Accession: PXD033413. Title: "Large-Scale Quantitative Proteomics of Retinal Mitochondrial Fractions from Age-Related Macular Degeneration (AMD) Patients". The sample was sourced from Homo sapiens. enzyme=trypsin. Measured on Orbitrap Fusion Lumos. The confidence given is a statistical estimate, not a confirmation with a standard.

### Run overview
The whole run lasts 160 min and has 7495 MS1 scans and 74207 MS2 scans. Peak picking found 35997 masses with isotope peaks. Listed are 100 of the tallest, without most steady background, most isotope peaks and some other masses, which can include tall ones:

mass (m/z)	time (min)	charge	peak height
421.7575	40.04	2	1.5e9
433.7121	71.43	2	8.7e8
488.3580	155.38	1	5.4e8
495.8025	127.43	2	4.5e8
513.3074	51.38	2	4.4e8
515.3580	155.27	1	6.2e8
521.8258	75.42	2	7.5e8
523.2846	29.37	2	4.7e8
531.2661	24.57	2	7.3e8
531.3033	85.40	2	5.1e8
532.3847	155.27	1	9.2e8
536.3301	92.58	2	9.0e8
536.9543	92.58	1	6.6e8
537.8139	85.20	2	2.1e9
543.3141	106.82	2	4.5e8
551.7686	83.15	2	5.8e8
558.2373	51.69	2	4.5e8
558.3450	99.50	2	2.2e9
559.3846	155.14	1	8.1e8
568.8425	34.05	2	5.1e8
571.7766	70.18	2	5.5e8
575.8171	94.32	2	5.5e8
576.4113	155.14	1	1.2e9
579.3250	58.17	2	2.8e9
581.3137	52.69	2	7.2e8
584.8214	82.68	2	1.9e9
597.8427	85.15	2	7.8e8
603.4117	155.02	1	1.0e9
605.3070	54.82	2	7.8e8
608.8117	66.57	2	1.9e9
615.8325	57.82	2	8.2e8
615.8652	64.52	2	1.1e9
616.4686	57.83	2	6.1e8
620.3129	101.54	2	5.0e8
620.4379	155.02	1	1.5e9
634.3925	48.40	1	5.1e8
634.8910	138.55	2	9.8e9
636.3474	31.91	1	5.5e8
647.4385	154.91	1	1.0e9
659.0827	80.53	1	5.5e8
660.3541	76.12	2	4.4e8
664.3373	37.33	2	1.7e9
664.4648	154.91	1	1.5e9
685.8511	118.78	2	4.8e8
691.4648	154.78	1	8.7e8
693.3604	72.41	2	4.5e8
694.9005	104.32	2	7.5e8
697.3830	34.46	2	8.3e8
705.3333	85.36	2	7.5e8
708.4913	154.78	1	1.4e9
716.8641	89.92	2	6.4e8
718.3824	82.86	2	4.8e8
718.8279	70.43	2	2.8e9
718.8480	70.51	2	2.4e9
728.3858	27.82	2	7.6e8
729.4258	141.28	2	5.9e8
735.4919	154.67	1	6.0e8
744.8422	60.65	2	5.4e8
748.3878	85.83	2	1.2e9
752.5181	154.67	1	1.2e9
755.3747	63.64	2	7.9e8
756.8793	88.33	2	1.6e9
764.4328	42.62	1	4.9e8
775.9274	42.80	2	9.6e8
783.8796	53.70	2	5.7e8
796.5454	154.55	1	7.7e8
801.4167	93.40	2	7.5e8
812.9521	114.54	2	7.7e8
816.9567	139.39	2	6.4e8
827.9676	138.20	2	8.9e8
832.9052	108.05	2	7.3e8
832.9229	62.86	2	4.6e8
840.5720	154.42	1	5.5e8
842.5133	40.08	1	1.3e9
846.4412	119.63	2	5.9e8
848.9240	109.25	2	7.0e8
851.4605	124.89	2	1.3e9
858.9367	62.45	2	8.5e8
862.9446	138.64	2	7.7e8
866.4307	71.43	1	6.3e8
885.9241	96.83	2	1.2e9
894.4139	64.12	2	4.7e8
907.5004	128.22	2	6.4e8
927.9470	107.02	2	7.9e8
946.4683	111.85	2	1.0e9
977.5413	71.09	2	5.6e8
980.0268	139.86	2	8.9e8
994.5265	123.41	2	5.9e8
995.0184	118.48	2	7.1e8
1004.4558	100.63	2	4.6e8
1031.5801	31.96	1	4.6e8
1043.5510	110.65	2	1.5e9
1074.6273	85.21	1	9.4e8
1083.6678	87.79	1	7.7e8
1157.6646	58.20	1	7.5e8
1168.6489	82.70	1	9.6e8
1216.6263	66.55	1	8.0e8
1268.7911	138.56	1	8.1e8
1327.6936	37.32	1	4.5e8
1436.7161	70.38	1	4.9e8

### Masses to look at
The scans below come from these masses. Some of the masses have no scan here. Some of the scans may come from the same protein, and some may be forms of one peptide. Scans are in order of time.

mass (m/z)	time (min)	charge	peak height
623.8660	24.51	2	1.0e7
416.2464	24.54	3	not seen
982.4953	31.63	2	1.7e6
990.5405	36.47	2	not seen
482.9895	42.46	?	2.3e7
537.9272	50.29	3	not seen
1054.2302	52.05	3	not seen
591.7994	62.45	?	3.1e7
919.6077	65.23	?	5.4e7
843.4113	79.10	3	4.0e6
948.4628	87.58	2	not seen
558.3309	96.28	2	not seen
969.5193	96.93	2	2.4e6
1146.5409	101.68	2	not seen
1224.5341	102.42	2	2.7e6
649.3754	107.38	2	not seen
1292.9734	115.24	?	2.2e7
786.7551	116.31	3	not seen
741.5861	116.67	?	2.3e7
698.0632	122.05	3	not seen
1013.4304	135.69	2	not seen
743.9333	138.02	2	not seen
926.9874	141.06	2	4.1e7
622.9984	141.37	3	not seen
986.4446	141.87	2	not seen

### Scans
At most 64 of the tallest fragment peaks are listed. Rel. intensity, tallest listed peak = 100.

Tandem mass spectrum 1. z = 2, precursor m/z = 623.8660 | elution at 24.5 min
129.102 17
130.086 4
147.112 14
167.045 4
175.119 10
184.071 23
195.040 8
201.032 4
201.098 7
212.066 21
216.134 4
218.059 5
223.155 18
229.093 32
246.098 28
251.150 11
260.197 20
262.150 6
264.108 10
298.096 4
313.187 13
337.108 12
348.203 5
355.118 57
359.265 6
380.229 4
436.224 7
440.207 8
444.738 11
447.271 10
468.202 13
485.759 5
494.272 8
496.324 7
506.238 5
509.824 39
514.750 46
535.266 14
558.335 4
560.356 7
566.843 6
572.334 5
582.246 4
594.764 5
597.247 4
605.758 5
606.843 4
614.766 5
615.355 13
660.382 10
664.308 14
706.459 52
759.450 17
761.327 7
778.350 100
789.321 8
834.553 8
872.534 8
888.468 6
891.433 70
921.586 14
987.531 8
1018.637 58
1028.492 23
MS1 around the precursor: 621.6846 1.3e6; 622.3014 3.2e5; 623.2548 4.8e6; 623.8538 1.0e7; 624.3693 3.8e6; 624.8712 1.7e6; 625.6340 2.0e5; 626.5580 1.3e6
Fragment ions: y1+ +K at 147.112 | y2+ +I at 260.197 | y3+ +V at 359.265 | y4+ +H at 496.324 | y6+ +PL at 706.459 | y7+ +K at 834.553 | y8+ +S at 921.586 | y9+ +P at 1018.637 | y9++ at 509.824 | y10++ +N at 566.843 | b2+ +NN at 229.093 | b8+ at 888.468 | b8++ at 444.738 | b9+ +V at 987.531 | b9++ at 494.272 | y1-H2O+ at 129.102 | y1-NH3+ at 130.086 | y10-NH3++ at 558.335 | b2-NH3+ at 212.066 | b8-NH3++ at 436.224 | b9-NH3++ at 485.759 | a2+ at 201.098 | precursor-NH3++ at 615.355 | internal-PSK at 313.187 | internal-PLH at 348.203 | internal-PLHV at 447.271 | internal-PLHVI at 560.356 | internal-PSKPLH at 660.382
Suggested sequence: NNPSKPLHVIK, high
From: WD repeat-containing protein 1 (WDR1, O75083)
Further peaks fit a co-eluting peptide: GC(cam)HINEC(cam)LSR (2+, m/z 623.28): y1+ at 175.119 | b2+ at 218.059 | y2+ at 262.150 | b3+ at 355.118 | b4+ at 468.202 | y4+ at 535.266 | b5+ at 582.246 | y5+ at 664.308 | y6+ at 778.350 | y7+ at 891.433 | y8+ at 1028.492

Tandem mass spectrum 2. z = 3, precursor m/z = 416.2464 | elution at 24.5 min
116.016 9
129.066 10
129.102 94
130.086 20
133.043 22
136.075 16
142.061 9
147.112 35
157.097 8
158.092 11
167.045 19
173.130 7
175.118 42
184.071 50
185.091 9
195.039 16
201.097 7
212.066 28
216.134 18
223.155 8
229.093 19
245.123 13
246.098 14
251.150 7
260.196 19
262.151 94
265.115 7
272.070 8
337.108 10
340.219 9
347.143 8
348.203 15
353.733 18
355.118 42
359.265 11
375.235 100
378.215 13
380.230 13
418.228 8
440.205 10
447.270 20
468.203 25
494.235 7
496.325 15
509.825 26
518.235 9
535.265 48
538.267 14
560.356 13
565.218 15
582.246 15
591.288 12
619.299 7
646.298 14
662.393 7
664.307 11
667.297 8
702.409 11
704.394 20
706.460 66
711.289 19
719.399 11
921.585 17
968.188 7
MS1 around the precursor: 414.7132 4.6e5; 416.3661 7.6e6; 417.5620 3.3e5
Same neutral mass as scan 1, at another charge and at about the same time. Shared peaks include that scan's b2+, y1+, y2+, y3+, y4+, y6+, y8+ and y9++.
Fragment ions: y1+ +K at 147.112 | y2+ +I at 260.196 | y3+ +V at 359.265 | y4+ +H at 496.325 | y6+ +PL at 706.460 | y6++ at 353.733 | y8+ +SK at 921.585 | y9++ +P at 509.825 | y9+++ at 340.219 | b2+ +NN at 229.093 | y1-H2O+ at 129.102 | y1-NH3+ at 130.086 | b2-NH3+ at 212.066 | a2+ at 201.097 | internal-PLH at 348.203 | internal-PLHV at 447.270 | internal-PLHVI at 560.356
Suggested sequence: NNPSKPLHVIK, high
From: WD repeat-containing protein 1 (WDR1, O75083)
Further peaks fit a co-eluting peptide: GC(cam)HINEC(cam)LSR (3+, m/z 415.85): y1+ at 175.118 | y2+ at 262.151 | b3+ at 355.118 | y3+ at 375.235 | b4+ at 468.203 | y4+ at 535.265 | b5+ at 582.246 | y5+ at 664.307 | b6+ at 711.289

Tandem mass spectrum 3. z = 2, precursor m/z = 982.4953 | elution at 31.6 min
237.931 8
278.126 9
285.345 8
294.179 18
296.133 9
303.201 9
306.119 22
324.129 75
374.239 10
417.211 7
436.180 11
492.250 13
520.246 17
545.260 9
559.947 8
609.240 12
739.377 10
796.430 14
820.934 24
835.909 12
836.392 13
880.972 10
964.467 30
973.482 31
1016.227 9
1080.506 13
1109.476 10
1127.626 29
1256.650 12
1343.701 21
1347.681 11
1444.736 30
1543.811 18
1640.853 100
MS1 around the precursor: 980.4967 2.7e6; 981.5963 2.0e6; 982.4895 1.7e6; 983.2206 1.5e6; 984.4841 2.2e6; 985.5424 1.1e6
Fragment ions: y2+ +FK at 294.179 | y10+ at 1127.626 | y11+ +E at 1256.650 | y12+ +S at 1343.701 | y13+ +T at 1444.736 | y14+ +V at 1543.811 | y15+ +P at 1640.853 | y15++ at 820.934 | b3+ +EGH at 324.129 | b5+ +PV at 520.246 | b16++ at 835.909 | b3-H2O+ at 306.119 | a3+ at 296.133 | precursor-H2O++ at 973.482
Suggested sequence: EGHPVTSEPSRPEPAVFK, fairly high
From: Thiosulfate sulfurtransferase (TST, Q16762)

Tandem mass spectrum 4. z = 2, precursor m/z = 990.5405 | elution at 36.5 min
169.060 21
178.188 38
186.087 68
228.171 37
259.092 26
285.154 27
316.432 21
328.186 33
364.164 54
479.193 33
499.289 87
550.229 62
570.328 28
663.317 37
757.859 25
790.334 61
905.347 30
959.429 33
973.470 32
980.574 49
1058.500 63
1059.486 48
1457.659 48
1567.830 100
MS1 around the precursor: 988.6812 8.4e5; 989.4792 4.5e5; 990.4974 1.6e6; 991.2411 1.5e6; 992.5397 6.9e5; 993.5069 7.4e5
Fragment ions: y5+ at 499.289 | y6+ +A at 570.328 | y10+ at 980.574 | y16+ at 1567.830 | b2+ +GQ at 186.087 | b3+ +V at 285.154 | y3-NH3+ at 328.186 | b2-NH3+ at 169.060
Suggested sequence: GQVKPSTSSQPILSAPGPTK, fairly high
From: E3 ubiquitin-protein ligase HECTD1 (HECTD1, Q9ULT8)

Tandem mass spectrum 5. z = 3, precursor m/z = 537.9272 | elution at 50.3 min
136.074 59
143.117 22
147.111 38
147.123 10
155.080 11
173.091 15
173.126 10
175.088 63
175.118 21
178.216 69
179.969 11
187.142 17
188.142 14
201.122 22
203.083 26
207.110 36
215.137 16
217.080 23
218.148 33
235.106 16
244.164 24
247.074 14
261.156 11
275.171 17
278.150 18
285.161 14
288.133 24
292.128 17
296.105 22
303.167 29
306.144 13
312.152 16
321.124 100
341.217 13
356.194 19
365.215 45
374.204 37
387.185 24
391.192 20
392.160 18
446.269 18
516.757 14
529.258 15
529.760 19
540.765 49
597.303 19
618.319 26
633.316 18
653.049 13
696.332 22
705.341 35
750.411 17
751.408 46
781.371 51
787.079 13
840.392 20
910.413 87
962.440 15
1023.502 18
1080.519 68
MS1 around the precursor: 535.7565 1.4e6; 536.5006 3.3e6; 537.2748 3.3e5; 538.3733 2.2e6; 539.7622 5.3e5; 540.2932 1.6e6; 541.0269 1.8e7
Fragment ions: y1+ +R at 175.118 | y3+ +KE(me) at 446.269 | y5+ +GD at 618.319 | y6+ +Y at 781.371 | y6++ at 391.192 | y7+ +E at 910.413 | y8+ +I at 1023.502 | y9+ +G at 1080.519 | y9++ at 540.765 | y10++ +L at 597.303 | y12++ +DT at 705.341 | b2+ +AM at 203.083 | y12-H2O++ at 696.332 | a2+ at 175.088 | internal-DKE(me) at 387.185 | imm Y at 136.074
Suggested sequence: AMDTLGIEYGDKE(me)R, medium or AMDTLGIEYGDK(me)ER, very low
From: Guanine nucleotide-binding protein G(o) subunit alpha (GNAO1, P09471)

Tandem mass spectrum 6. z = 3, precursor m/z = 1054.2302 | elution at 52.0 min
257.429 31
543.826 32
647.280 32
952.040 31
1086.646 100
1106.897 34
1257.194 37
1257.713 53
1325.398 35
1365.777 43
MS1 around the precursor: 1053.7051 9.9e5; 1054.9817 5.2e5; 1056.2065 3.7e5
Fragment ions: y10+ at 1086.646 | y10++ at 543.826 | y18++ at 952.040 | y24++ at 1257.194 | b6+ at 647.280
Suggested sequence: TSEITDPAQVSKPTQGSAFKPPVPPRPQAK isolated at M+1, low
From: PDZ domain-containing protein 8 (PDZD8, Q8NEN9), if the peptide is right

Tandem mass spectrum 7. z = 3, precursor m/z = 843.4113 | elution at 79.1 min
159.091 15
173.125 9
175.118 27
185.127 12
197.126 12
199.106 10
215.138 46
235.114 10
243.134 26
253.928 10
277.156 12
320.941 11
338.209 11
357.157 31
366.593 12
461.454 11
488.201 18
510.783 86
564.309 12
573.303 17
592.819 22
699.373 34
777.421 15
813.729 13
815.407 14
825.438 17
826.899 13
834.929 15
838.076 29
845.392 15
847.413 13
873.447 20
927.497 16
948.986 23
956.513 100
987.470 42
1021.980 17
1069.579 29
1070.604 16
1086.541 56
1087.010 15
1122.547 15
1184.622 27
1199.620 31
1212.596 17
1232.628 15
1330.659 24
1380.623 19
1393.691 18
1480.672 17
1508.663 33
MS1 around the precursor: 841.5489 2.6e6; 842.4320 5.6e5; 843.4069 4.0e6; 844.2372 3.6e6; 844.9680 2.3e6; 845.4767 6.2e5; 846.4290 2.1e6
Fragment ions: y1+ +R at 175.118 | y7+ at 777.421 | y9++ +SR at 510.783 | y16++ at 948.986 | b11+ at 1508.663 | a11+ at 1480.672 | imm W at 159.091
Suggested sequence: WC(cam)ERPEWIHVDSRPFASLSR, low
From: Glucose-6-phosphatase 3 (G6PC3, Q9BUM1), if the peptide is right
Further peaks fit a co-eluting peptide: MPQMIVNWQQQQR (2+, m/z 843.91): b3+ at 357.157 | b4+ at 488.201 | y7+ at 987.470 | y8+ at 1086.541 | y9+ at 1199.620 | y10+ at 1330.659

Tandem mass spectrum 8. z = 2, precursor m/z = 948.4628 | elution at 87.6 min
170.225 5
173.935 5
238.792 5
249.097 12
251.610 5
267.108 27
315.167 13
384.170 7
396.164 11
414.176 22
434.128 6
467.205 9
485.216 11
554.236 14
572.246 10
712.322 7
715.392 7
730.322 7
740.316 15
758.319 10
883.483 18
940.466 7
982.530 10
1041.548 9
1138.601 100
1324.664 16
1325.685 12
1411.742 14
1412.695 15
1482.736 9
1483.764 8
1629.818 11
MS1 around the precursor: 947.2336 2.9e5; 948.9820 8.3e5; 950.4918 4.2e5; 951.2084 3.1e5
Fragment ions: y6+ at 715.392 | y8+ +PA at 883.483 | y10+ +GT at 1041.548 | y11+ +P at 1138.601 | y14+ +ASW at 1482.736 | y15+ +F at 1629.818 | b2+ +EH at 267.108 | b3+ +F at 414.176 | b4+ +A at 485.216 | b5+ +S at 572.246 | b6+ +W at 758.319 | b2-H2O+ at 249.097 | b3-H2O+ at 396.164 | b4-H2O+ at 467.205 | b5-H2O+ at 554.236 | b6-H2O+ at 740.316
Suggested sequence: EHFASWPGTPAPILGC(cam)R, high
From: Protein crumbs homolog 2 (CRB2, Q5IJ48)

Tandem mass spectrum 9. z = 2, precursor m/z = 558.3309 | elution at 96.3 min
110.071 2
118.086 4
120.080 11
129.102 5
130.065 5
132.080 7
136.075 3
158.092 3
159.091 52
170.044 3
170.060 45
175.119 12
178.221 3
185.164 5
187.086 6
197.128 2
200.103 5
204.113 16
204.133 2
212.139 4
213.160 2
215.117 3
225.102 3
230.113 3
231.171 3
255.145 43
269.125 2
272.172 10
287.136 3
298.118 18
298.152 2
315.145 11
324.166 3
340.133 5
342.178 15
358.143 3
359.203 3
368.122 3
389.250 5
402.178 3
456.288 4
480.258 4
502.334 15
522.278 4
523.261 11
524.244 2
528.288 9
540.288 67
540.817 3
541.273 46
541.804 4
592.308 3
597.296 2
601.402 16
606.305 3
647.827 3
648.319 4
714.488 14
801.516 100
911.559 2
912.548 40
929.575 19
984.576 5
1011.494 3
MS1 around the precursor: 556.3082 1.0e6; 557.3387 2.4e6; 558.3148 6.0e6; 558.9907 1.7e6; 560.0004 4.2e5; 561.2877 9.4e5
Fragment ions: y1+ +R at 175.119 | y3+ +TI at 389.250 | y4+ +L at 502.334 | y5+ +V at 601.402 | y6+ +L at 714.488 | y7+ +S at 801.516 | y8+ +Q at 929.575 | b2+ +WQ at 315.145 | b3+ +S at 402.178 | y1-NH3+ at 158.092 | y8-H2O+ at 911.559 | y8-NH3+ at 912.548 | y8-H2O++ at 456.288 | b2-NH3+ at 298.118 | b5-NH3+ at 597.296 | internal-LV-CO at 185.164 | internal-LV at 213.160 | imm W at 159.091
Suggested sequence: WQSLVLTIR, high
From: CDK5 regulatory subunit-associated protein 3 (CDK5RAP3, Q96JB5)

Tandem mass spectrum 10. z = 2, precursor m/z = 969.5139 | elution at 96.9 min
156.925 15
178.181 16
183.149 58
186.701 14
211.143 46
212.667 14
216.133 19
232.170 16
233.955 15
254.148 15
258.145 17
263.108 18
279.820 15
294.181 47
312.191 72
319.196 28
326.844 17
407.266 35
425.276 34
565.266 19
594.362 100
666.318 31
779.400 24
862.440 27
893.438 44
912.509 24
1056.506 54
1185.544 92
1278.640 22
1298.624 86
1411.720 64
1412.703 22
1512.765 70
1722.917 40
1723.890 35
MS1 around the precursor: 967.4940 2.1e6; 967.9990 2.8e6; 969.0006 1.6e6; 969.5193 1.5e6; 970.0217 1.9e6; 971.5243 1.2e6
Fragment ions: y3+ +TAK at 319.196 | y5+ +MD at 565.266 | y6+ +T at 666.318 | y7+ +L at 779.400 | y8+ +N at 893.438 | y9+ +Y at 1056.506 | y10+ +E at 1185.544 | y11+ +L at 1298.624 | y12+ +L at 1411.720 | y13+ +T at 1512.765 | y15+ +PL at 1722.917 | b2+ +SK at 216.133 | internal-PL-CO at 183.149 | internal-PL at 211.143 | internal-PLT-H2O at 294.181 | internal-PLT at 312.191 | internal-PLTL at 425.276
Suggested sequence: SKPLTLLEYNLTMDTAK, high
From: WD repeat-containing protein 7 (WDR7, Q9Y4E6)

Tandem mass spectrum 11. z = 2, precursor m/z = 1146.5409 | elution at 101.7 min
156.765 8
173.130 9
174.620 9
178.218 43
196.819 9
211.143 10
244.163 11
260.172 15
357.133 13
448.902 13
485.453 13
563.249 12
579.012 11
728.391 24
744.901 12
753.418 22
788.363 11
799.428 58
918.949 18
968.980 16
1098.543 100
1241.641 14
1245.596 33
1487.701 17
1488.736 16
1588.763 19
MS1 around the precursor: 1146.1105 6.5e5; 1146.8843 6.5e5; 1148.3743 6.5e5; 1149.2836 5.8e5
Fragment ions: y2+ +AR(me) at 260.172 | y6+ at 728.391 | y7+ +A at 799.428 | y10+ +PSD at 1098.543 | y11+ +F at 1245.596 | y13+ +NQ at 1487.701 | y14+ +T at 1588.763 | b2+ +LP at 211.143
Suggested sequence: LPDGSSFTNQFPSDAPLEEAR(me), very low or LPDGSSFTNQFPSDAPLE(me)EAR, very low or LPDGSSFTNQFPSDAPLEE(me)AR, very low
From: UBX domain-containing protein 4 (UBXN4, Q92575), if the peptide is right

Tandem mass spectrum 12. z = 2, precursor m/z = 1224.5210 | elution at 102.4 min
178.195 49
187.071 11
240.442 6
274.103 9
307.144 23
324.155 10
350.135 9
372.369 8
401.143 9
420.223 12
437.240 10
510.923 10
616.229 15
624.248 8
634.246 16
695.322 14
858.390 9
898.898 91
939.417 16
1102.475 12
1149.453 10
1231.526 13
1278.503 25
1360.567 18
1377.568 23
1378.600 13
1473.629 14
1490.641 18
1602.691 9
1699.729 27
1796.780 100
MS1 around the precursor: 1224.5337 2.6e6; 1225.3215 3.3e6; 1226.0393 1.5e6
Fragment ions: y2+ +C(cam)K at 307.144 | y3+ +L at 420.223 | y7+ at 939.417 | y8+ +Y at 1102.475 | y9+ +E at 1231.526 | y10+ +E at 1360.567 | y11+ +I at 1473.629 | y12+ +E at 1602.691 | y13+ +P at 1699.729 | y14+ +P at 1796.780 | y14++ at 898.898 | b7-H2O+ at 634.246 | internal-GE at 187.071 | internal-GES at 274.103 | internal-PPE at 324.155 | internal-YGE at 350.135 | internal-PPEI at 437.240 | internal-PPEIEE at 695.322
Suggested sequence: GYGESSAPPEIEEYC(cam)MEVLC(cam)K, high
From: Bifunctional epoxide hydrolase 2 (EPHX2, P34913)

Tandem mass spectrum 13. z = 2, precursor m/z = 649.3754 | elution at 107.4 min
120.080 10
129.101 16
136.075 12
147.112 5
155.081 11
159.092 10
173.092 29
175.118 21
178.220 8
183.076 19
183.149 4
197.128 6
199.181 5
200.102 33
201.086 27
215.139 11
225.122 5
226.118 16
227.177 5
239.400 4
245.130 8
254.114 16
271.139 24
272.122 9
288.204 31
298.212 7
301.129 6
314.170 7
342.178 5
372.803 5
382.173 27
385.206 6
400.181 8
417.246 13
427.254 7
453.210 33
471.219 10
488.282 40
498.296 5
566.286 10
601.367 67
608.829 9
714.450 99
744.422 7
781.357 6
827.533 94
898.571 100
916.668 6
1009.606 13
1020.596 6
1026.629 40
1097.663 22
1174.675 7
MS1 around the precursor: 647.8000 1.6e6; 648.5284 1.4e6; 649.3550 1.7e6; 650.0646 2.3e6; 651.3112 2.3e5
Fragment ions: y1+ +R at 175.118 | y2+ +L at 288.204 | y3+ +E at 417.246 | y4+ +A at 488.282 | y5+ +L at 601.367 | y6+ +L at 714.450 | y7+ +L at 827.533 | y8+ +A at 898.571 | y9+ +Q at 1026.629 | y10+ +A at 1097.663 | b2+ +EA at 201.086 | b3+ +A at 272.122 | b4+ +Q at 400.181 | b5+ +A at 471.219 | y9-NH3+ at 1009.606 | b2-H2O+ at 183.076 | b3-H2O+ at 254.114 | b4-H2O+ at 382.173 | b5-H2O+ at 453.210 | a2+ at 173.092 | internal-LL-CO at 199.181 | internal-AQ at 200.102 | internal-LL at 227.177 | internal-AAQ at 271.139 | internal-ALL at 298.212 | internal-LAE at 314.170 | internal-AAQA at 342.178 | internal-LLAE at 427.254
Suggested sequence: EAAQALLLAELR, high
From: WD repeat-containing protein 7 (WDR7, Q9Y4E6)

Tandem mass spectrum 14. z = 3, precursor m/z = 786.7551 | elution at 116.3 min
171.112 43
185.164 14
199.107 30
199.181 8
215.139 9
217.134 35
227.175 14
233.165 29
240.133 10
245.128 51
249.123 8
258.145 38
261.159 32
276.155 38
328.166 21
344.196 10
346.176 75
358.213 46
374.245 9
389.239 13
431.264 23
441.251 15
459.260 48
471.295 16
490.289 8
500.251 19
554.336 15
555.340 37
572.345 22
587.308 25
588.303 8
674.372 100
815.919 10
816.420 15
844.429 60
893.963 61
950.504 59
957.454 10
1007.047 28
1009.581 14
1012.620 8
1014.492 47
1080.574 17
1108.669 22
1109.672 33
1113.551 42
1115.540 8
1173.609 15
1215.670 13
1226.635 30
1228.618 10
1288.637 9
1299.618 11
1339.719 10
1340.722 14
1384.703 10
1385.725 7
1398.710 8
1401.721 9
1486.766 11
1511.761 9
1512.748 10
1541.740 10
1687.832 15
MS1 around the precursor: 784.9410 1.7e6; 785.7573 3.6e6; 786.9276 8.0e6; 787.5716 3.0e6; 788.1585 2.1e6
Fragment ions: y2+ +EK at 276.155 | y3+ +I at 389.239 | y4+ +T at 490.289 | y6+ +PS at 674.372 | y10+ at 1173.609 | y10++ at 587.308 | y11+ +D at 1288.637 | y12+ +I at 1401.721 | y14++ +TQ at 815.919 | y15++ +G at 844.429 | y16++ +V at 893.963 | y17++ +L at 950.504 | y18++ +L at 1007.047 | y19++ +F at 1080.574 | b2+ +TP at 199.107 | b3+ +F at 346.176 | b4+ +L at 459.260 | b5+ +L at 572.345 | y2-H2O+ at 258.145 | y12-NH3+ at 1384.703 | y13-H2O+ at 1511.761 | y13-NH3+ at 1512.748 | b3-H2O+ at 328.166 | b4-H2O+ at 441.251 | b5-H2O+ at 554.336 | a2+ at 171.112 | a4+ at 431.264 | internal-LL-CO at 199.181 | internal-TI at 215.139 | internal-PF-CO at 217.134 | internal-LL at 227.175 | internal-FL-CO at 233.165 | internal-PF at 245.128 | internal-FL at 261.159 | internal-PFL at 358.213 | internal-FLL at 374.245 | internal-PFLL at 471.295 | y14++ isotope at 816.420
Suggested sequence: TPFLLVGTQIDLRDDPSTIEK, high
From: Cell division control protein 42 homolog (CDC42, P60953)

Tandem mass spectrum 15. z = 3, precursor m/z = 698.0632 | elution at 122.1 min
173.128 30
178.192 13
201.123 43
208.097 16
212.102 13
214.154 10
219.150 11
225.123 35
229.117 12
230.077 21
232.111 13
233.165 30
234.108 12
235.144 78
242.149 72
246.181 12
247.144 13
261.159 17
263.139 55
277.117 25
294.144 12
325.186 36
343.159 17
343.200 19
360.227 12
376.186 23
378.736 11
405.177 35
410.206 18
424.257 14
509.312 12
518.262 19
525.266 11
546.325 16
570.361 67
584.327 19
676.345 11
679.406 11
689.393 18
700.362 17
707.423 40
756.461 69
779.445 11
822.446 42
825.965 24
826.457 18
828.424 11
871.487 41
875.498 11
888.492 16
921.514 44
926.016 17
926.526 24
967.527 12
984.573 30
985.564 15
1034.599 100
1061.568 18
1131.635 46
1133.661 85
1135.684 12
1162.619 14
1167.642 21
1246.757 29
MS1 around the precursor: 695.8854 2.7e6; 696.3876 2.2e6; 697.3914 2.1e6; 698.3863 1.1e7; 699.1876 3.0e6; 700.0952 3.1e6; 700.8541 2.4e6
Fragment ions: y2+ +VK at 246.181 | y5+ +PNI at 570.361 | y6+ +H at 707.423 | y7+ +D at 822.446 | y8+ +V at 921.514 | y9+ +L at 1034.599 | y10+ +V at 1133.661 | y11+ +L at 1246.757 | y14++ +FEQ at 825.965 | y15++ +V at 875.498 | y16++ +T at 926.016 | b2+ +IQ at 242.149 | b3+ +T at 343.200 | b2-NH3+ at 225.123 | b3-H2O+ at 325.186 | b4-H2O+ at 424.257 | b6-H2O+ at 700.362 | b7-H2O+ at 828.424 | a2+ at 214.154 | internal-TV-CO at 173.128 | internal-TV at 201.123 | internal-PN at 212.102 | internal-VF-CO at 219.150 | internal-VF at 247.144 | internal-FE at 277.117 | internal-VFE at 376.186 | internal-FEQ at 405.177 | internal-FEQL at 518.262
Suggested sequence: IQTVFEQLVLVDHPNIVK, high
From: Nuclear receptor-binding protein 2 (NRBP2, Q9NSY0)

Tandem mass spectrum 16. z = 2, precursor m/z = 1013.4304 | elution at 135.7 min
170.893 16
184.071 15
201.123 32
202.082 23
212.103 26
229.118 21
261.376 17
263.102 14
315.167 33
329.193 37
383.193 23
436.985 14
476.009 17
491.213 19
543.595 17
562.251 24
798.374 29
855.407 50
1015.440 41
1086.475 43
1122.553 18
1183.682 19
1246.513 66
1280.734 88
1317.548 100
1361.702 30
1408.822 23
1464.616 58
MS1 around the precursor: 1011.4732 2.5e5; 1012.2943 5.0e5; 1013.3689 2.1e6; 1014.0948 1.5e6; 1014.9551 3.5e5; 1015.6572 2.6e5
Fragment ions: y3+ +GPR at 329.193 | y8+ at 855.407 | y9+ +C(cam) at 1015.440 | y10+ +A at 1086.475 | y11+ +C(cam) at 1246.513 | y12+ +A at 1317.548 | y13+ +F at 1464.616 | b2+ +DL at 229.118 | b4+ +FD at 491.213 | b5+ +A at 562.251 | a2+ at 201.123 | internal-GPG at 212.103 | internal-FD at 263.102
Suggested sequence: DLFDAFAC(cam)AC(cam)GPGWEGPR, high
From: Protein crumbs homolog 2 (CRB2, Q5IJ48)

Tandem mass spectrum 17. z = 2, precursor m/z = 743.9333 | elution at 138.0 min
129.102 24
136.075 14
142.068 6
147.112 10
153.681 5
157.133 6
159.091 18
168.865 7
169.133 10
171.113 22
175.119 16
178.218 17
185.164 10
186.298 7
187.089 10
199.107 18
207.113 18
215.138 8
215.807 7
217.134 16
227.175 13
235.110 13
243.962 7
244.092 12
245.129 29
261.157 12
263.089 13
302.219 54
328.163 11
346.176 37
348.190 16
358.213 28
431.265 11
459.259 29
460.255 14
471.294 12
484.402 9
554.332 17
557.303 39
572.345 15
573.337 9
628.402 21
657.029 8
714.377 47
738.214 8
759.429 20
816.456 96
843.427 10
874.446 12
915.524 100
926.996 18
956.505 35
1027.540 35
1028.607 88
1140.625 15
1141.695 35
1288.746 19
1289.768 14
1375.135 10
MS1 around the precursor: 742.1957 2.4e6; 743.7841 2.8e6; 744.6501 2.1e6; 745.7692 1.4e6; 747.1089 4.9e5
Fragment ions: y2+ +LR(me) at 302.219 | y6+ at 759.429 | y7+ +G at 816.456 | y8+ +V at 915.524 | y9+ +L at 1028.607 | y10+ +L at 1141.695 | b2+ +TP at 199.107 | b3+ +F at 346.176 | b4+ +L at 459.259 | b5+ +L at 572.345 | b3-H2O+ at 328.163 | b5-H2O+ at 554.332 | a2+ at 171.113 | a4+ at 431.265 | internal-PF-CO at 217.134 | internal-LL at 227.175 | internal-PF at 245.129 | internal-FL at 261.157 | internal-PFL at 358.213 | internal-PFLL at 471.294
Suggested sequence: TPFLLVGTQIDLR(me), very low or TPFLLVGTQID(me)LR, very low
From: Cell division control protein 42 homolog (CDC42, P60953), if the peptide is right

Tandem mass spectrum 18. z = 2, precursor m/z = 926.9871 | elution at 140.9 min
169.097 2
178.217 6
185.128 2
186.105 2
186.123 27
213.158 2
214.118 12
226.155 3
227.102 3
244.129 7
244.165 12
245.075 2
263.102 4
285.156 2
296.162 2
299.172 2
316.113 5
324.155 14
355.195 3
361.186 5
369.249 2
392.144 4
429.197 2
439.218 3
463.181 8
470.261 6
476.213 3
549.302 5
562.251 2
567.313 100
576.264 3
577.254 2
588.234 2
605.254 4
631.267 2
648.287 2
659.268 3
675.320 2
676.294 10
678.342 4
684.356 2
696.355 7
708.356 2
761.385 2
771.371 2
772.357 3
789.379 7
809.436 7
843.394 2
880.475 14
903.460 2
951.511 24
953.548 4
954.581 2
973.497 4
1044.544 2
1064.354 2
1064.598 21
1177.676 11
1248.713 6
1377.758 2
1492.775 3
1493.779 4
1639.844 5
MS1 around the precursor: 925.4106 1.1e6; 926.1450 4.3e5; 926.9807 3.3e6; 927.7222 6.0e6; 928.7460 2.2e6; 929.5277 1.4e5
Fragment ions: y2+ +PK at 244.165 | y4+ +PE at 470.261 | y5+ +P at 567.313 | y6+ +E at 696.355 | y7+ +L at 809.436 | y8+ +A at 880.475 | y9+ +A at 951.511 | y10+ +L at 1064.598 | y11+ +I at 1177.676 | y12+ +A at 1248.713 | y13+ +E at 1377.758 | y14+ +D at 1492.775 | y15+ +F at 1639.844 | b2+ +NV at 214.118 | b3+ +F at 361.186 | b4+ +D at 476.213 | b5+ +E at 605.254 | b6+ +A at 676.294 | b7+ +I at 789.379 | b9+ +LA at 973.497 | b10+ +A at 1044.544 | y2-H2O+ at 226.155 | y3-H2O+ at 355.195 | y5-H2O+ at 549.302 | y6-H2O+ at 678.342 | b5-NH3+ at 588.234 | b6-NH3+ at 659.268 | b7-H2O+ at 771.371 | b7-NH3+ at 772.357 | a2+ at 186.123 | a7+ at 761.385 | internal-AI at 185.128 | internal-EP at 227.102 | internal-DE at 245.075 | internal-FD at 263.102 | internal-DEA at 316.113 | internal-EPP at 324.155 | internal-AILA at 369.249 | internal-FDE at 392.144 | internal-DEAI at 429.197 | internal-FDEA at 463.181 | y14+ isotope at 1493.779
Suggested sequence: NVFDEAILAALEPPEPK, high
From: Cell division control protein 42 homolog (CDC42, P60953)

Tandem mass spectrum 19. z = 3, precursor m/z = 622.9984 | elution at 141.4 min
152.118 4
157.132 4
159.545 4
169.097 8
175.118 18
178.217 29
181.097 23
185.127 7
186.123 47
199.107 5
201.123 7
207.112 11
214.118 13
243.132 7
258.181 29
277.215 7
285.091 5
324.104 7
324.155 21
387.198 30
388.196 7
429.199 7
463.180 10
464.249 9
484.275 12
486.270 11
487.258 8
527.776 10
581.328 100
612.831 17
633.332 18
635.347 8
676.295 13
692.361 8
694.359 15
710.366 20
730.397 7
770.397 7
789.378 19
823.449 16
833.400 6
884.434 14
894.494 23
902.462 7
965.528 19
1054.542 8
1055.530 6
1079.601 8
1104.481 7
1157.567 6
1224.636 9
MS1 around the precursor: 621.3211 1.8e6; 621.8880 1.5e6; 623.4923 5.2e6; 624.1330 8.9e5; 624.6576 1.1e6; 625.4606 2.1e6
Fragment ions: y2+ +PK(me) at 258.181 | y4+ +PE at 484.275 | y5+ +P at 581.328 | y6+ +E at 710.366 | y7+ +L at 823.449 | y8+ +A at 894.494 | y9+ +A at 965.528 | b2+ +NV at 214.118 | b6+ at 676.295 | b7+ +I at 789.378 | b8+ +L at 902.462 | y6-H2O+ at 692.361 | a2+ at 186.123 | internal-AI-CO at 157.132 | internal-AI at 185.127 | internal-LE at 243.132 | internal-EPP at 324.155 | internal-DEAI at 429.199 | internal-FDEA at 463.180
Suggested sequence: NVFDEAILAALEPPEPK(me), very low or NVFDEAILAALEPPE(me)PK, very low
From: Cell division control protein 42 homolog (CDC42, P60953), if the peptide is right

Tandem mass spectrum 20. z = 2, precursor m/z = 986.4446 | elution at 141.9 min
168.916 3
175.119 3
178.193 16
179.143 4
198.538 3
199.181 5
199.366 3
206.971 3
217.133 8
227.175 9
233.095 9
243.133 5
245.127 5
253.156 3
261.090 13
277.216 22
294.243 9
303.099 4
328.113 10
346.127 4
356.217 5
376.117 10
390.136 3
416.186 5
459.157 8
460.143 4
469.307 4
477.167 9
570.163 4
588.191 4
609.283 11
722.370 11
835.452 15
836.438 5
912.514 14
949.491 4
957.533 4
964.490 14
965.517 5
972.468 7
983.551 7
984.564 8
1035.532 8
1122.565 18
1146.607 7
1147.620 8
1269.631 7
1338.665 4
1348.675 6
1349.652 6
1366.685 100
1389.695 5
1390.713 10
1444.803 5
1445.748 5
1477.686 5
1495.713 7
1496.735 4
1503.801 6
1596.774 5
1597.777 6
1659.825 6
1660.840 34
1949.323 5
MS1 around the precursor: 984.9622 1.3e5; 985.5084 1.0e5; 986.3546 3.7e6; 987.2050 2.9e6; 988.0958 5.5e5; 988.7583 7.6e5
Fragment ions: y5+ at 609.283 | y6+ +L at 722.370 | y7+ +L at 835.452 | y8+ +E at 964.490 | y9+ +A at 1035.532 | y10+ +S at 1122.565 | y11+ +F at 1269.631 | y12+ +P at 1366.685 | y14+ +TE at 1596.774 | b2+ +ME at 261.090 | b3+ +D at 376.117 | b4+ +T at 477.167 | y12-H2O+ at 1348.675 | y12-NH3+ at 1349.652 | b4-H2O+ at 459.157 | b5-H2O+ at 588.191 | a2+ at 233.095 | internal-LL-CO at 199.181 | internal-PF-CO at 217.133 | internal-LL at 227.175 | internal-EL at 243.133 | internal-PF at 245.127 | internal-EDT-H2O at 328.113 | internal-EDT at 346.127 | internal-ELL at 356.217 | y14+ isotope at 1597.777
Suggested sequence: MEDTEPFSAELLSAMMR(me), very low
From: Guanine nucleotide-binding protein G(o) subunit alpha (GNAO1, P09471), if the peptide is right

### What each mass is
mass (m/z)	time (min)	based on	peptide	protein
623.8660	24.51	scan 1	NNPSKPLHVIK	WDR1
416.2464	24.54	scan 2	NNPSKPLHVIK	WDR1
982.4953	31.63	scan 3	EGHPVTSEPSRPEPAVFK	TST
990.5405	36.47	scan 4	GQVKPSTSSQPILSAPGPTK	HECTD1
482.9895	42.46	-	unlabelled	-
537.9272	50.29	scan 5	AMDTLGIEYGDKE(me)R (site uncertain)	GNAO1
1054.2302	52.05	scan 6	TSEITDPAQVSKPTQGSAFKPPVPPRPQAK isolated at M+1 (uncertain)	PDZD8, if the peptide is right
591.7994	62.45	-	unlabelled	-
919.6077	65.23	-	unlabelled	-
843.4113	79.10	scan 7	WC(cam)ERPEWIHVDSRPFASLSR (uncertain)	G6PC3, if the peptide is right
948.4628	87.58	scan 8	EHFASWPGTPAPILGC(cam)R	CRB2
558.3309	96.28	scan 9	WQSLVLTIR	CDK5RAP3
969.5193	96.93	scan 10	SKPLTLLEYNLTMDTAK	WDR7
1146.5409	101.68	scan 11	LPDGSSFTNQFPSDAPLEEAR(me) (only a guess)	UBXN4, if the peptide is right
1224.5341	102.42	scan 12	GYGESSAPPEIEEYC(cam)MEVLC(cam)K	EPHX2
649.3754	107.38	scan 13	EAAQALLLAELR	WDR7
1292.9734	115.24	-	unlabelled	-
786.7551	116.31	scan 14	TPFLLVGTQIDLRDDPSTIEK	CDC42
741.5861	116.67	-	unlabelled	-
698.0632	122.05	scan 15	IQTVFEQLVLVDHPNIVK	NRBP2
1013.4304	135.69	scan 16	DLFDAFAC(cam)AC(cam)GPGWEGPR	CRB2
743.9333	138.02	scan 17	TPFLLVGTQIDLR(me) (only a guess)	CDC42, if the peptide is right
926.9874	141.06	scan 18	NVFDEAILAALEPPEPK	CDC42
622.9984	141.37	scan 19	NVFDEAILAALEPPEPK(me) (only a guess)	CDC42, if the peptide is right
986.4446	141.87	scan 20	MEDTEPFSAELLSAMMR(me) (only a guess)	GNAO1, if the peptide is right

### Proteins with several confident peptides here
- Scans 8 and 16: 2 peptides of Protein crumbs homolog 2 (CRB2, Q5IJ48). These scans cover residues 1039-1055 and 1073-1090 of its 1285 residues.
- Scans 10 and 13: 2 peptides of WD repeat-containing protein 7 (WDR7, Q9Y4E6). These scans cover residues 785-801 and 1025-1036 of its 1490 residues.
- Scans 14 and 18: 2 peptides of Cell division control protein 42 homolog (CDC42, P60953). These scans cover residues 108-128 and 167-183 of its 191 residues. Scans 17 and 19 may belong here too.